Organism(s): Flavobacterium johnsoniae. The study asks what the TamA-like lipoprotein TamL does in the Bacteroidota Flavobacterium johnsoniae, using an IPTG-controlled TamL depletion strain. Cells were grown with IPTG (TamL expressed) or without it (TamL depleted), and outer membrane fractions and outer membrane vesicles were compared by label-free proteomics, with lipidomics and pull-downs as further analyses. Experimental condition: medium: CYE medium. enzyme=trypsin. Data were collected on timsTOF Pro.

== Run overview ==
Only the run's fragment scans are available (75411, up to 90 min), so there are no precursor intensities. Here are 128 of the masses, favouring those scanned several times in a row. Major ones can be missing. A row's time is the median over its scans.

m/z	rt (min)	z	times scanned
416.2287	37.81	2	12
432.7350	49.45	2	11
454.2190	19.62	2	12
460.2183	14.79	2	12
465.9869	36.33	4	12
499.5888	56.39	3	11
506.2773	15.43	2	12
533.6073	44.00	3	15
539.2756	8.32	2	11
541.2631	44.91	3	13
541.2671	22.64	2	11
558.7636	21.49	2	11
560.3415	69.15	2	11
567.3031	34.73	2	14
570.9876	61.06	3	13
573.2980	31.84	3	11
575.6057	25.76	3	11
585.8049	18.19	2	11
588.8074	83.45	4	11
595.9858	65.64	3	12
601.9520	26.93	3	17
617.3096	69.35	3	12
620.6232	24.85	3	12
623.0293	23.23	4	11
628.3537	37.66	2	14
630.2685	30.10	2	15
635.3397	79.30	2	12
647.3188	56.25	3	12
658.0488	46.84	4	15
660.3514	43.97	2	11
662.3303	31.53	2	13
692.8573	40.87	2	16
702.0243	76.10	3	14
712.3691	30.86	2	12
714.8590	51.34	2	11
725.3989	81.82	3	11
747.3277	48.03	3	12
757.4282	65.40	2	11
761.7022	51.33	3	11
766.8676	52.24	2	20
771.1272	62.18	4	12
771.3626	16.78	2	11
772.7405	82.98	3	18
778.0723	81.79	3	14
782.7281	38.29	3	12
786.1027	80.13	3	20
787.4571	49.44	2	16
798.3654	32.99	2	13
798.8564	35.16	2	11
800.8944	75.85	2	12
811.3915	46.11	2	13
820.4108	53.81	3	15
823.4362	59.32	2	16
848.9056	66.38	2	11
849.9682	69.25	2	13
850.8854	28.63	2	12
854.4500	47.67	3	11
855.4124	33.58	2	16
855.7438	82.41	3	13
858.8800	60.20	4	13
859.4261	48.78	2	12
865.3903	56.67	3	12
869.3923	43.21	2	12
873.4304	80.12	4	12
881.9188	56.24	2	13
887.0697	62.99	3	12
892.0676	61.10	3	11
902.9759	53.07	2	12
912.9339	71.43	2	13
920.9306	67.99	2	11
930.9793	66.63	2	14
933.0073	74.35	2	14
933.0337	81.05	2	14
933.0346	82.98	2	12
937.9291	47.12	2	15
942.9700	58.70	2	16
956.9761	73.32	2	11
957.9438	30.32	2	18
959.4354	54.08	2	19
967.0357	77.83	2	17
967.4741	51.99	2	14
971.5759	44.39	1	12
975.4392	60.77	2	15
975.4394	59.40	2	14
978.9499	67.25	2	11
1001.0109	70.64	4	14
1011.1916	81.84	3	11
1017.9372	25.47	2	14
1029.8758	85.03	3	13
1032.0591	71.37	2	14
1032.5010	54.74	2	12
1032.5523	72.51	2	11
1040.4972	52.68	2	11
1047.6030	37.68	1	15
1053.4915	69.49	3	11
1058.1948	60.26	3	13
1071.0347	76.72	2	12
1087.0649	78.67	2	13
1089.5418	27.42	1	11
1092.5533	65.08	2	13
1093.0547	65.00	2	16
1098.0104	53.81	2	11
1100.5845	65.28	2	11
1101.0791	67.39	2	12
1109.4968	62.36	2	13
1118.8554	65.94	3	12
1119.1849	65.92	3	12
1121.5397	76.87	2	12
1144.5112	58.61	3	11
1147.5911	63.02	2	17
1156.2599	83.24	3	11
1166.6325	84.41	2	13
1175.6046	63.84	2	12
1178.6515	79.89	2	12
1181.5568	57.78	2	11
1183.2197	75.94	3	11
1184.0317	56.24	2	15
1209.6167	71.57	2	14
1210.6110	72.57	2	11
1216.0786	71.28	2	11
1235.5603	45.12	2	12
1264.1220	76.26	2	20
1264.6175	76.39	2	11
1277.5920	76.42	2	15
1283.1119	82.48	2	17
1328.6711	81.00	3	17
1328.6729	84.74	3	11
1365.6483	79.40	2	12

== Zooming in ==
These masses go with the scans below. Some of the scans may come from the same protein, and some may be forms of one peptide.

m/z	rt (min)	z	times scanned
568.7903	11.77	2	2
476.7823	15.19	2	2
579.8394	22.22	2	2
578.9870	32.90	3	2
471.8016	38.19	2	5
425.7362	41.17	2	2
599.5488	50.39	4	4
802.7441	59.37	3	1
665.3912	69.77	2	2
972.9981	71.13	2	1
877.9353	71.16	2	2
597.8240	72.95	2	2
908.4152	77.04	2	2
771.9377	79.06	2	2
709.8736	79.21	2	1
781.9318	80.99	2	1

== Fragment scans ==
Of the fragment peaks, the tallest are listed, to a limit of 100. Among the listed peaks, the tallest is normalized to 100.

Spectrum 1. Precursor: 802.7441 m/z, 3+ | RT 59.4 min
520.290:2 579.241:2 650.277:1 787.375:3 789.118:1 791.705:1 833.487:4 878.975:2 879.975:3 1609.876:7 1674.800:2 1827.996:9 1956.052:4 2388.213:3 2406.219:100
Assignment: GTEYQAFGGSKPNHVTVLPFTR, 0.90
Protein: Candidate alpha-glucosidase Glycoside hydrolase family 97 (Fjoh_1400, A5FK37)
Fragment annotation: 520.29 = y4, 833.49 = y7, 1609.88 = y15, 878.98 = y16(2+), 1828.00 = y17, 1956.05 = y18, 579.24 = b5, 650.28 = b6, 787.38 = b15(2+), 1674.80 = b16, 2406.22 = p

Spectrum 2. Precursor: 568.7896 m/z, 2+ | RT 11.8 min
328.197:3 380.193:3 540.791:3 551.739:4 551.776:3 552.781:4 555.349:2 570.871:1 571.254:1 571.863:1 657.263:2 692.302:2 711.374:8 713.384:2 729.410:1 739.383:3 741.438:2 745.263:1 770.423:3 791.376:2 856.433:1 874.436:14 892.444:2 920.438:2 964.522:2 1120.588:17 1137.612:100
Assignment: YVYHEVQAK, 0.90
Protein: Peptidoglycan-binding LysM (Fjoh_2379, A5FHB6)
Fragment annotation: 711.37 = y6, 874.44 = y7, 692.30 = b5, 791.38 = b6, 328.20 = y3-H2O, 856.43 = y7-H2O

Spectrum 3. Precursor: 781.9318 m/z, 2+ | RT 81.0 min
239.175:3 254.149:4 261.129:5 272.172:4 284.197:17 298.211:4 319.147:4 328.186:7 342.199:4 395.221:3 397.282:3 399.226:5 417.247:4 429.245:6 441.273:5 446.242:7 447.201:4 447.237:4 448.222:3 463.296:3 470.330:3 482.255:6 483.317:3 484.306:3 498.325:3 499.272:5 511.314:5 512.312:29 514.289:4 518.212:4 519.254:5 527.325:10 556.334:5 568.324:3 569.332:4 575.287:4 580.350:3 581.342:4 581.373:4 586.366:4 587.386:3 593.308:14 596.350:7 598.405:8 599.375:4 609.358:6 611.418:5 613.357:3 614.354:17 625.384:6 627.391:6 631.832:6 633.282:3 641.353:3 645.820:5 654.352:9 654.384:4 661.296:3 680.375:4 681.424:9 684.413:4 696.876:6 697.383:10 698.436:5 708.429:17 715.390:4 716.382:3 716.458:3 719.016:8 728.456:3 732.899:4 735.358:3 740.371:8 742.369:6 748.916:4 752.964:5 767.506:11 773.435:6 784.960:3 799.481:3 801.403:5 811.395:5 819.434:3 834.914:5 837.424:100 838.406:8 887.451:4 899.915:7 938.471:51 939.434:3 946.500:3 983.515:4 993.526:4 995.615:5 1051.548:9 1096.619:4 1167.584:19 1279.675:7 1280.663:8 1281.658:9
Assignment: VAILDLTPFFGGGQK, 0.99
Protein: Candidate alpha-glycosyltransferase Glycosyltransferase family 4 (Fjoh_0341, A5FN36)
Fragment annotation: 446.24 = y5, 593.31 = y6, 740.37 = y7, 837.42 = y8, 938.47 = y9, 1051.55 = y10, 1279.68 = y12, 696.88 = y13(2+), 284.20 = b3, 397.28 = b4, 512.31 = b5, 625.38 = b6, 575.29 = y11-NH3(2+), 631.83 = y12-NH3(2+), 708.43 = b7-H2O, 298.21 = int. AIL, 342.20 = int. ILD

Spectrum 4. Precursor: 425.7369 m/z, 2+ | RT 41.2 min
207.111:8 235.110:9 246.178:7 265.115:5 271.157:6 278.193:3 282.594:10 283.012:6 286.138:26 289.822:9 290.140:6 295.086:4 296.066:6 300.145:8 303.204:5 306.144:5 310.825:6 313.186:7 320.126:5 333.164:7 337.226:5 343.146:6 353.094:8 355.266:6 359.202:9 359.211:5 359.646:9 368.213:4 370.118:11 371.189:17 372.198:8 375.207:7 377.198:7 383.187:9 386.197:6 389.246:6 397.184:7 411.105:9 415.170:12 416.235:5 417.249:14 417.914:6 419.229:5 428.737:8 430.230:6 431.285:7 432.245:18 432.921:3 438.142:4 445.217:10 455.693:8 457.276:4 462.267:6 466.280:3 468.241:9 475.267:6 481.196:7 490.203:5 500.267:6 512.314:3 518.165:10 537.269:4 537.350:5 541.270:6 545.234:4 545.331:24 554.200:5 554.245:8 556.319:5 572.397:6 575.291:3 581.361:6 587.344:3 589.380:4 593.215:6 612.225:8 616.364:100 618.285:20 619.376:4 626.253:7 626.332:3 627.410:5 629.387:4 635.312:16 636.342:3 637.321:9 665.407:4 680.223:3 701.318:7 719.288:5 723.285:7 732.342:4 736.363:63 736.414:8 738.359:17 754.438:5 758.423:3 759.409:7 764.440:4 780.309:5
Assignment: SFALEGVK, 0.95
Protein: ATP-binding protein (Fjoh_3012, A5FFI7)
Fragment annotation: 246.18 = y2, 303.20 = y3, 432.25 = y4, 545.33 = y5, 616.36 = y6, 235.11 = b2, 306.14 = b3, 419.23 = b4, 207.11 = a2, 286.14 = int. EGV

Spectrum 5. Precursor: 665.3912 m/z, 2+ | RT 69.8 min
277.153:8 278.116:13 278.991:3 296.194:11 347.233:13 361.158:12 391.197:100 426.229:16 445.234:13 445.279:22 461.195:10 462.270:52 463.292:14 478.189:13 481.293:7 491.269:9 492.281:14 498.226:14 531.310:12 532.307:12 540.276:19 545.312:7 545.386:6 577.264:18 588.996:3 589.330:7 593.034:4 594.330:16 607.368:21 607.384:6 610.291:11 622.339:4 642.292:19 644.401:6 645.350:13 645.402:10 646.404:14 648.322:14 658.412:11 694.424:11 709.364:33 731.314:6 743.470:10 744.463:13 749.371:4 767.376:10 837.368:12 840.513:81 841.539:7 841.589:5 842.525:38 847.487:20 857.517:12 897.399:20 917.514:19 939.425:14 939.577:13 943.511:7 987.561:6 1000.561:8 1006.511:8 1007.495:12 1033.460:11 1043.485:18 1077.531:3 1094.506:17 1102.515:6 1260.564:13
Assignment: LYNVPVISPLSK, 0.99
Protein: Peptidoglycan-binding LysM (Fjoh_2379, A5FHB6)
Fragment annotation: 347.23 = y3, 531.31 = y5, 644.40 = y6, 743.47 = y7, 840.51 = y8, 939.58 = y9, 277.15 = b2, 391.20 = b3, 296.19 = int. VPV

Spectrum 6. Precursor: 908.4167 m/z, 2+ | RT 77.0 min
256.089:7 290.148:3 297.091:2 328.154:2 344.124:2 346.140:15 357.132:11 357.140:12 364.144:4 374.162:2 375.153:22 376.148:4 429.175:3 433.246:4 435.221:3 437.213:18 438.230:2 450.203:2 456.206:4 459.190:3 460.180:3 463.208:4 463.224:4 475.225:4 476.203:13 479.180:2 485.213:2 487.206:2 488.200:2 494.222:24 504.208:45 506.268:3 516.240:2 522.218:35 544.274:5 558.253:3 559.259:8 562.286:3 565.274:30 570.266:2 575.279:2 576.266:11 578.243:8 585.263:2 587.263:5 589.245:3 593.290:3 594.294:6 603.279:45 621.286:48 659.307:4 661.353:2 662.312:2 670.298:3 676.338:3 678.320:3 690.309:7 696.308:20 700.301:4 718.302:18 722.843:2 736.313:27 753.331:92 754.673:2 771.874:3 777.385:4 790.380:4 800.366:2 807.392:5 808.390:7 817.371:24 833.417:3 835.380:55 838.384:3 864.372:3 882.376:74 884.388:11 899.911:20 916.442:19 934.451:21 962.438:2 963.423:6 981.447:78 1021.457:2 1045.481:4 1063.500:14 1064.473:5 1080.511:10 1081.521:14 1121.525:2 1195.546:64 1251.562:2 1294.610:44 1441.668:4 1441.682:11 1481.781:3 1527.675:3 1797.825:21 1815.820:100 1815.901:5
Assignment: GTDTFVDVVEGMQFDR, 0.99
Protein: Chaperonin GroEL (groEL, A5FIV1)
Fragment annotation: 290.15 = y2, 437.21 = y3, 565.27 = y4, 696.31 = y5, 753.33 = y6, 882.38 = y7, 981.45 = y8, 1080.51 = y9, 1195.55 = y10, 1294.61 = y11, 1441.68 = y12, 771.87 = y13(2+), 375.15 = b4, 522.22 = b5, 621.29 = b6, 736.31 = b7, 835.38 = b8, 934.45 = b9, 1063.50 = b10, 1251.56 = b12, 864.37 = y7-H2O, 963.42 = y8-H2O, 256.09 = b3-H2O, 357.14 = b4-H2O, 504.21 = b5-H2O, 603.28 = b6-H2O, 718.30 = b7-H2O, 817.37 = b8-H2O, 916.44 = b9-H2O, 1045.48 = b10-H2O, 494.22 = a5, 593.29 = a6, 807.39 = a8, 899.91 = p-NH3(2+), 1815.82 = p

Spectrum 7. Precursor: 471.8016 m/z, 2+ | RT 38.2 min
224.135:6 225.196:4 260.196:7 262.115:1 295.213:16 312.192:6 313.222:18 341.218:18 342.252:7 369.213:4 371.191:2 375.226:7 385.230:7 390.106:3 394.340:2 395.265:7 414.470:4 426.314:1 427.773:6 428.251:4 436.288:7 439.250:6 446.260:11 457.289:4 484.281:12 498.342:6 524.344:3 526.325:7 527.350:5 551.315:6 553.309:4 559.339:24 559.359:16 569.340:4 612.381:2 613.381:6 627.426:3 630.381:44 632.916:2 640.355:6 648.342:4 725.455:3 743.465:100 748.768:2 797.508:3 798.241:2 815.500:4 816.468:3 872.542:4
Assignment: AKLALADLK, 0.99
Protein: Chaperonin GroEL (groEL, A5FIV1)
Fragment annotation: 260.20 = y2, 375.23 = y3, 446.26 = y4, 559.34 = y5, 630.38 = y6, 743.47 = y7, 436.29 = y8(2+), 313.22 = b3, 428.25 = y4-H2O, 725.46 = y7-H2O, 427.77 = y8-NH3(2+), 295.21 = b3-H2O, 371.19 = int. ALAD

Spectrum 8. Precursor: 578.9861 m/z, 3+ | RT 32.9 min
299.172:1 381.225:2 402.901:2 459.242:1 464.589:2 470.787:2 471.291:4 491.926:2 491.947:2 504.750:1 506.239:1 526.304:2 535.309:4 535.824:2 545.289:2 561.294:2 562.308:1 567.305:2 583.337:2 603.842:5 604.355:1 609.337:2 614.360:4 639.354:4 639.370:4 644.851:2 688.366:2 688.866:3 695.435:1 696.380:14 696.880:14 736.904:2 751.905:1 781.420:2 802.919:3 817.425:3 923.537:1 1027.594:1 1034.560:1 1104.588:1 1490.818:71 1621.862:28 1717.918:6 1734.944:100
Assignment: IMVNAHEAVRPTGIAR, 0.99
Protein: Candidate alpha-glucosidase Glycoside hydrolase family 97 (Fjoh_1400, A5FK37)
Fragment annotation: 614.36 = y6, 470.79 = y9(2+), 535.31 = y10(2+), 603.84 = y11(2+), 639.35 = y12(2+), 696.38 = y13(2+), 464.59 = y13(3+), 1490.82 = y14, 1621.86 = y15, 561.29 = b10(2+), 688.87 = b13(2+), 299.17 = y6-NH3(2+), 923.54 = y9-NH3, 526.30 = y10-H2O(2+), 736.90 = y14-H2O(2+), 802.92 = y15-NH3(2+), 1734.94 = p, 696.88 = y13(2+) 13C

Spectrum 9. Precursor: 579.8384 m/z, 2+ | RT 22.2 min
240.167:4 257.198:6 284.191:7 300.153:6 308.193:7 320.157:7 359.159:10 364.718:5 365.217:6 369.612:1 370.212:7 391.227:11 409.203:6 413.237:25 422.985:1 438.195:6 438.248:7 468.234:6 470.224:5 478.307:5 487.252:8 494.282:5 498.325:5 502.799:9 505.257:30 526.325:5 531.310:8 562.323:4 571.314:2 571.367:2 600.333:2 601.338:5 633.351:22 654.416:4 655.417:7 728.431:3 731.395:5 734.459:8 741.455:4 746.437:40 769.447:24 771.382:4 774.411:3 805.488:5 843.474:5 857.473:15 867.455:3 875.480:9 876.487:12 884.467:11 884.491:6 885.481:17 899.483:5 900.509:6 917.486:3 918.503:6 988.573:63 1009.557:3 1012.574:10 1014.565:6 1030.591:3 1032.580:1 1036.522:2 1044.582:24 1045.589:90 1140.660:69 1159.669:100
Assignment: LGLELKDDKK, 0.99
Protein: Candidate alpha-glucosidase Glycoside hydrolase family 97 (Fjoh_1400, A5FK37)
Fragment annotation: 505.26 = y4, 633.35 = y5, 746.44 = y6, 875.48 = y7, 438.25 = y7(2+), 988.57 = y8, 1045.59 = y9, 413.24 = b4, 526.33 = b5, 654.42 = b6, 769.45 = b7, 884.47 = b8, 1012.57 = b9, 257.20 = y2-H2O, 487.25 = y4-H2O, 728.43 = y6-H2O, 364.72 = y6-H2O(2+), 365.22 = y6-NH3(2+), 857.47 = y7-H2O, 867.46 = b8-NH3, 498.33 = a5, 300.15 = int. GLE

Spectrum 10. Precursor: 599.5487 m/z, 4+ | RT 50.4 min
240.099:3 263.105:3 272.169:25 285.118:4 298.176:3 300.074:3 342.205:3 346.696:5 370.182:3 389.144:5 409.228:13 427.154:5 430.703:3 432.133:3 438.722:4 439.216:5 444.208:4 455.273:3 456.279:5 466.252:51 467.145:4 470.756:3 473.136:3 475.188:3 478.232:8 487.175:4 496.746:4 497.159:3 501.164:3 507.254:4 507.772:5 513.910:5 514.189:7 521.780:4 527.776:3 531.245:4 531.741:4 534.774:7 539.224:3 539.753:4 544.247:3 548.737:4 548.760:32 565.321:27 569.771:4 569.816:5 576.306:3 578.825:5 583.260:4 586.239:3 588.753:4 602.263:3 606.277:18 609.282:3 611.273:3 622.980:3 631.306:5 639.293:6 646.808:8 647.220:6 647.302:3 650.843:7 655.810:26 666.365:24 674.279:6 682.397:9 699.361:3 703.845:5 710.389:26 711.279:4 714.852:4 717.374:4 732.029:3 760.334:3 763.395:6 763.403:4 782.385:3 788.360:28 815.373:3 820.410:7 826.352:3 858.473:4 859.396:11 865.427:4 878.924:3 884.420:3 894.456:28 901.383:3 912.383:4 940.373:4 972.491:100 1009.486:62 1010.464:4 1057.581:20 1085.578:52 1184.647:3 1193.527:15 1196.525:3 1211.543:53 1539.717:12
Assignment: LANRPSAFDLVDSNGGNTVGHPR at M+1, 0.90
Protein: SusC-like TonB-dependent receptor (Fjoh_2894, A5FFV0)
Fragment annotation: 272.17 = y2, 409.23 = y3, 466.25 = y4, 565.32 = y5, 666.37 = y6, 894.46 = y9, 647.30 = y19(3+), 455.27 = b4, 710.39 = b7, 972.49 = b9, 1085.58 = b10, 1184.65 = b11, 763.40 = y7-NH3, 820.41 = y8-NH3, 438.72 = y9-H2O(2+), 439.22 = y9-NH3(2+), 539.75 = y11-NH3(2+), 1193.53 = y12-NH3, 646.81 = y13-NH3(2+), 346.70 = b7-H2O(2+), 478.23 = b9-NH3(2+), 534.77 = b10-NH3(2+), 682.40 = a7, 1057.58 = a10, 631.31 = int. PSAFDL

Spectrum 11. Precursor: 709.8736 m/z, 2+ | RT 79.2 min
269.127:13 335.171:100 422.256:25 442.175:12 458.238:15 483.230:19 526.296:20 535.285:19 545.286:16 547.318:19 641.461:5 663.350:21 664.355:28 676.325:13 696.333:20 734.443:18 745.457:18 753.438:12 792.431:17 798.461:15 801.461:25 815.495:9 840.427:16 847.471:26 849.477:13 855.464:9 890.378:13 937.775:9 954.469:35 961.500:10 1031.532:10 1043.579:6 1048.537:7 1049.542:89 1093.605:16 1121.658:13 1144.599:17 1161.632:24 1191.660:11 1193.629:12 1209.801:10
Assignment: AWLNSLAQSLMGK, 0.99
Protein: ATP-binding protein (Fjoh_3012, A5FFI7)
Fragment annotation: 335.17 = y3, 535.29 = y5, 663.35 = y6, 847.47 = y8, 1048.54 = y10, 1161.63 = y11, 1031.53 = y10-NH3, 1144.60 = y11-NH3, 954.47 = b9-NH3

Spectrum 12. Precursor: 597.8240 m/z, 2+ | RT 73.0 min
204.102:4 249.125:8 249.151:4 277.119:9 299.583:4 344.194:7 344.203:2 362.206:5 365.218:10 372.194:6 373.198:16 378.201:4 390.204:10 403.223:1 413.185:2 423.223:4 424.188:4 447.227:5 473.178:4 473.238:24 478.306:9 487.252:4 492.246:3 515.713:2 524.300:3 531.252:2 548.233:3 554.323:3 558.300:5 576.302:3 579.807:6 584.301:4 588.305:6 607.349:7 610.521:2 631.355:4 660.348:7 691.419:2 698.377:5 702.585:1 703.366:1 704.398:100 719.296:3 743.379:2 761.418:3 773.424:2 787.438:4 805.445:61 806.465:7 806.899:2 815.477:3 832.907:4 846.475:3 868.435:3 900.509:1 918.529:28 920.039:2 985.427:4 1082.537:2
Assignment: EFITPELFAK, 0.99
Protein: Lipoyl synthase (lipA, A5FNF9)
Fragment annotation: 365.22 = y3, 478.31 = y4, 607.35 = y5, 704.40 = y6, 805.45 = y7, 403.22 = y7(2+), 918.53 = y8, 277.12 = b2, 390.20 = b3, 588.31 = b5, 344.19 = y6-NH3(2+), 787.44 = y7-H2O, 900.51 = y8-H2O, 524.30 = y9-H2O(2+), 372.19 = b3-H2O, 473.24 = b4-H2O, 249.13 = a2, 362.21 = a3, 487.25 = int. PELF

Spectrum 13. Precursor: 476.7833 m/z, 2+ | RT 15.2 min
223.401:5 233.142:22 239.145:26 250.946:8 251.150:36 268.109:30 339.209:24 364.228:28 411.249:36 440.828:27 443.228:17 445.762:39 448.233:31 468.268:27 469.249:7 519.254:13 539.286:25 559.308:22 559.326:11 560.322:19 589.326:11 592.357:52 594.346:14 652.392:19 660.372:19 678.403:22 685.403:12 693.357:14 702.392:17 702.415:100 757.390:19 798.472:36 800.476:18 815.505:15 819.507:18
Assignment: HLLLNSQK, 0.95
Protein: ATP-binding protein (Fjoh_3012, A5FFI7)
Fragment annotation: 589.33 = y5, 702.42 = y6, 815.51 = y7, 251.15 = b2, 364.23 = b3, 678.40 = b6, 798.47 = y7-NH3, 233.14 = b2-H2O, 660.37 = b6-H2O, 468.27 = p-NH3(2+), 443.23 = int. LNSQ

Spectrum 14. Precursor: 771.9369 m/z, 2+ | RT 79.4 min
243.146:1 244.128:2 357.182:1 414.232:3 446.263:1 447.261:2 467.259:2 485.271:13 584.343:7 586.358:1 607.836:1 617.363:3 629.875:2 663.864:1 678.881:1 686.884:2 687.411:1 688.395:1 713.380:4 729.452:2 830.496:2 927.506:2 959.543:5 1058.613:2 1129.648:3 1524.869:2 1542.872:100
Assignment: GIDKAVETIVADLAK, 0.99
Protein: Chaperonin GroEL (groEL, A5FIV1)
Fragment annotation: 446.26 = y4, 729.45 = y7, 830.50 = y8, 959.54 = y9, 1058.61 = y10, 1129.65 = y11, 686.88 = y13(2+), 414.23 = b4, 485.27 = b5, 584.34 = b6, 713.38 = b7, 927.51 = b9, 467.26 = b5-H2O, 1542.87 = p

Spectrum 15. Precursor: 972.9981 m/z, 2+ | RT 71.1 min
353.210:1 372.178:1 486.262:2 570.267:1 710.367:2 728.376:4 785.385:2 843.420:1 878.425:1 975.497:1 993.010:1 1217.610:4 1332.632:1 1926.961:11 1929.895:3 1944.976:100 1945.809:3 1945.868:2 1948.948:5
Assignment: EIELKDPLENMGAQMVK, 0.90
Protein: Chaperonin GroEL (groEL, A5FIV1)
Fragment annotation: 878.43 = y8, 1217.61 = y11, 1332.63 = y12, 372.18 = b3, 728.38 = b6, 843.42 = y15-NH3(2+), 710.37 = b6-H2O, 1944.98 = p

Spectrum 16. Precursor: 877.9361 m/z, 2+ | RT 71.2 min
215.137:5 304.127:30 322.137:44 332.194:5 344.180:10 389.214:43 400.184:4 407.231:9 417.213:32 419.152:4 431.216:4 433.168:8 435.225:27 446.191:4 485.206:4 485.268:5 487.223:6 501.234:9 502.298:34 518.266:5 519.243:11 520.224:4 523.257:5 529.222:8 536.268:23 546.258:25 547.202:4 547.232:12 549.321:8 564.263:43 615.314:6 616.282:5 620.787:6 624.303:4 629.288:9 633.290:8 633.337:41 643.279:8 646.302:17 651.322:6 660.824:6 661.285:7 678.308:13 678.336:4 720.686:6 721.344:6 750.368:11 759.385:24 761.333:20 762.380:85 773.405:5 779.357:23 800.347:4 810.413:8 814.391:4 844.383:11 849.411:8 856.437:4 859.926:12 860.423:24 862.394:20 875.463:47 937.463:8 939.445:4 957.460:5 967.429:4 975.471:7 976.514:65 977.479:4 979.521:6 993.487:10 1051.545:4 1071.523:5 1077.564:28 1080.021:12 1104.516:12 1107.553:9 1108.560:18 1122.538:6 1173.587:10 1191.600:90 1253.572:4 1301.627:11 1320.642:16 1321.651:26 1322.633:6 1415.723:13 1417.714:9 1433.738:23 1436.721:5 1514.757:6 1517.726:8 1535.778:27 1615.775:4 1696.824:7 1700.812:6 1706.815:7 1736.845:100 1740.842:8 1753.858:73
Assignment: GYTLENTTIEMLGNAK, 0.99
Protein: Chaperonin GroEL (groEL, A5FIV1)
Fragment annotation: 332.19 = y3, 389.21 = y4, 502.30 = y5, 633.34 = y6, 762.38 = y7, 875.46 = y8, 976.51 = y9, 1077.56 = y10, 1191.60 = y11, 1320.64 = y12, 660.82 = y12(2+), 1433.74 = y13, 849.41 = y15(2+), 322.14 = b3, 435.23 = b4, 564.26 = b5, 678.31 = b6, 779.36 = b7, 993.49 = b9, 1122.54 = b10, 1253.57 = b11, 485.27 = y5-NH3, 1173.59 = y11-H2O, 1415.72 = y13-H2O, 759.39 = y14-NH3(2+), 304.13 = b3-H2O, 417.21 = b4-H2O, 546.26 = b5-H2O, 661.29 = b6-NH3, 862.39 = b8-H2O, 975.47 = b9-H2O, 1104.52 = b10-H2O, 407.23 = a4, 536.27 = a5, 215.14 = int. TL, 344.18 = int. TLE, 1321.65 = y12 13C
Probably mixed in: TNTTEVGLEMQFLNR, charge 2, m/z 876.93; its peaks: 547.23 = b5, 646.30 = b6, 1107.55 = y9, 1436.72 = y12

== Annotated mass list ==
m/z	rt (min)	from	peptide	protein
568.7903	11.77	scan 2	YVYHEVQAK	Peptidoglycan-binding LysM (A5FHB6)
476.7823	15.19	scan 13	HLLLNSQK	ATP-binding protein (A5FFI7)
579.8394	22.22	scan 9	LGLELKDDKK	Candidate alpha-glucosidase Glycoside hydrolase family 97 (A5FK37)
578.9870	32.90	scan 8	IMVNAHEAVRPTGIAR	Candidate alpha-glucosidase Glycoside hydrolase family 97 (A5FK37)
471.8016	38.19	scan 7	AKLALADLK	groEL
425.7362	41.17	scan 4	SFALEGVK	ATP-binding protein (A5FFI7)
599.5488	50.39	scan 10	LANRPSAFDLVDSNGGNTVGHPR at M+1	SusC-like TonB-dependent receptor (A5FFV0)
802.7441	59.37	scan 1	GTEYQAFGGSKPNHVTVLPFTR	Candidate alpha-glucosidase Glycoside hydrolase family 97 (A5FK37)
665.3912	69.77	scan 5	LYNVPVISPLSK	Peptidoglycan-binding LysM (A5FHB6)
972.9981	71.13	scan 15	EIELKDPLENMGAQMVK	groEL
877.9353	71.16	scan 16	GYTLENTTIEMLGNAK	groEL
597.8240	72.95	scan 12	EFITPELFAK	lipA
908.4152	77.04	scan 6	GTDTFVDVVEGMQFDR	groEL
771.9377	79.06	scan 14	GIDKAVETIVADLAK	groEL
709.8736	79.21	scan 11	AWLNSLAQSLMGK	ATP-binding protein (A5FFI7)
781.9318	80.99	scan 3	VAILDLTPFFGGGQK	Candidate alpha-glycosyltransferase Glycosyltransferase family 4 (A5FN36)

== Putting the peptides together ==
- Scans 1, 8 and 9: 3 peptides of Candidate alpha-glucosidase Glycoside hydrolase family 97 (Fjoh_1400, A5FK37). These scans cover residues 59-68, 479-494 and 507-528 of its 704 residues.
- Scans 2 and 5: 2 peptides of Peptidoglycan-binding LysM (Fjoh_2379, A5FHB6). These scans cover residues 162-170 and 452-463 of its 698 residues.
- Scans 4, 11 and 13: 3 peptides of ATP-binding protein (Fjoh_3012, A5FFI7). These scans cover residues 783-790, 938-945 and 960-972 of its 1071 residues.
- Scans 6, 7, 14, 15 and 16: 5 peptides of Chaperonin GroEL (groEL, A5FIV1). These scans cover residues 58-74, 118-132, 182-197, 306-321 and 422-430 of its 543 residues.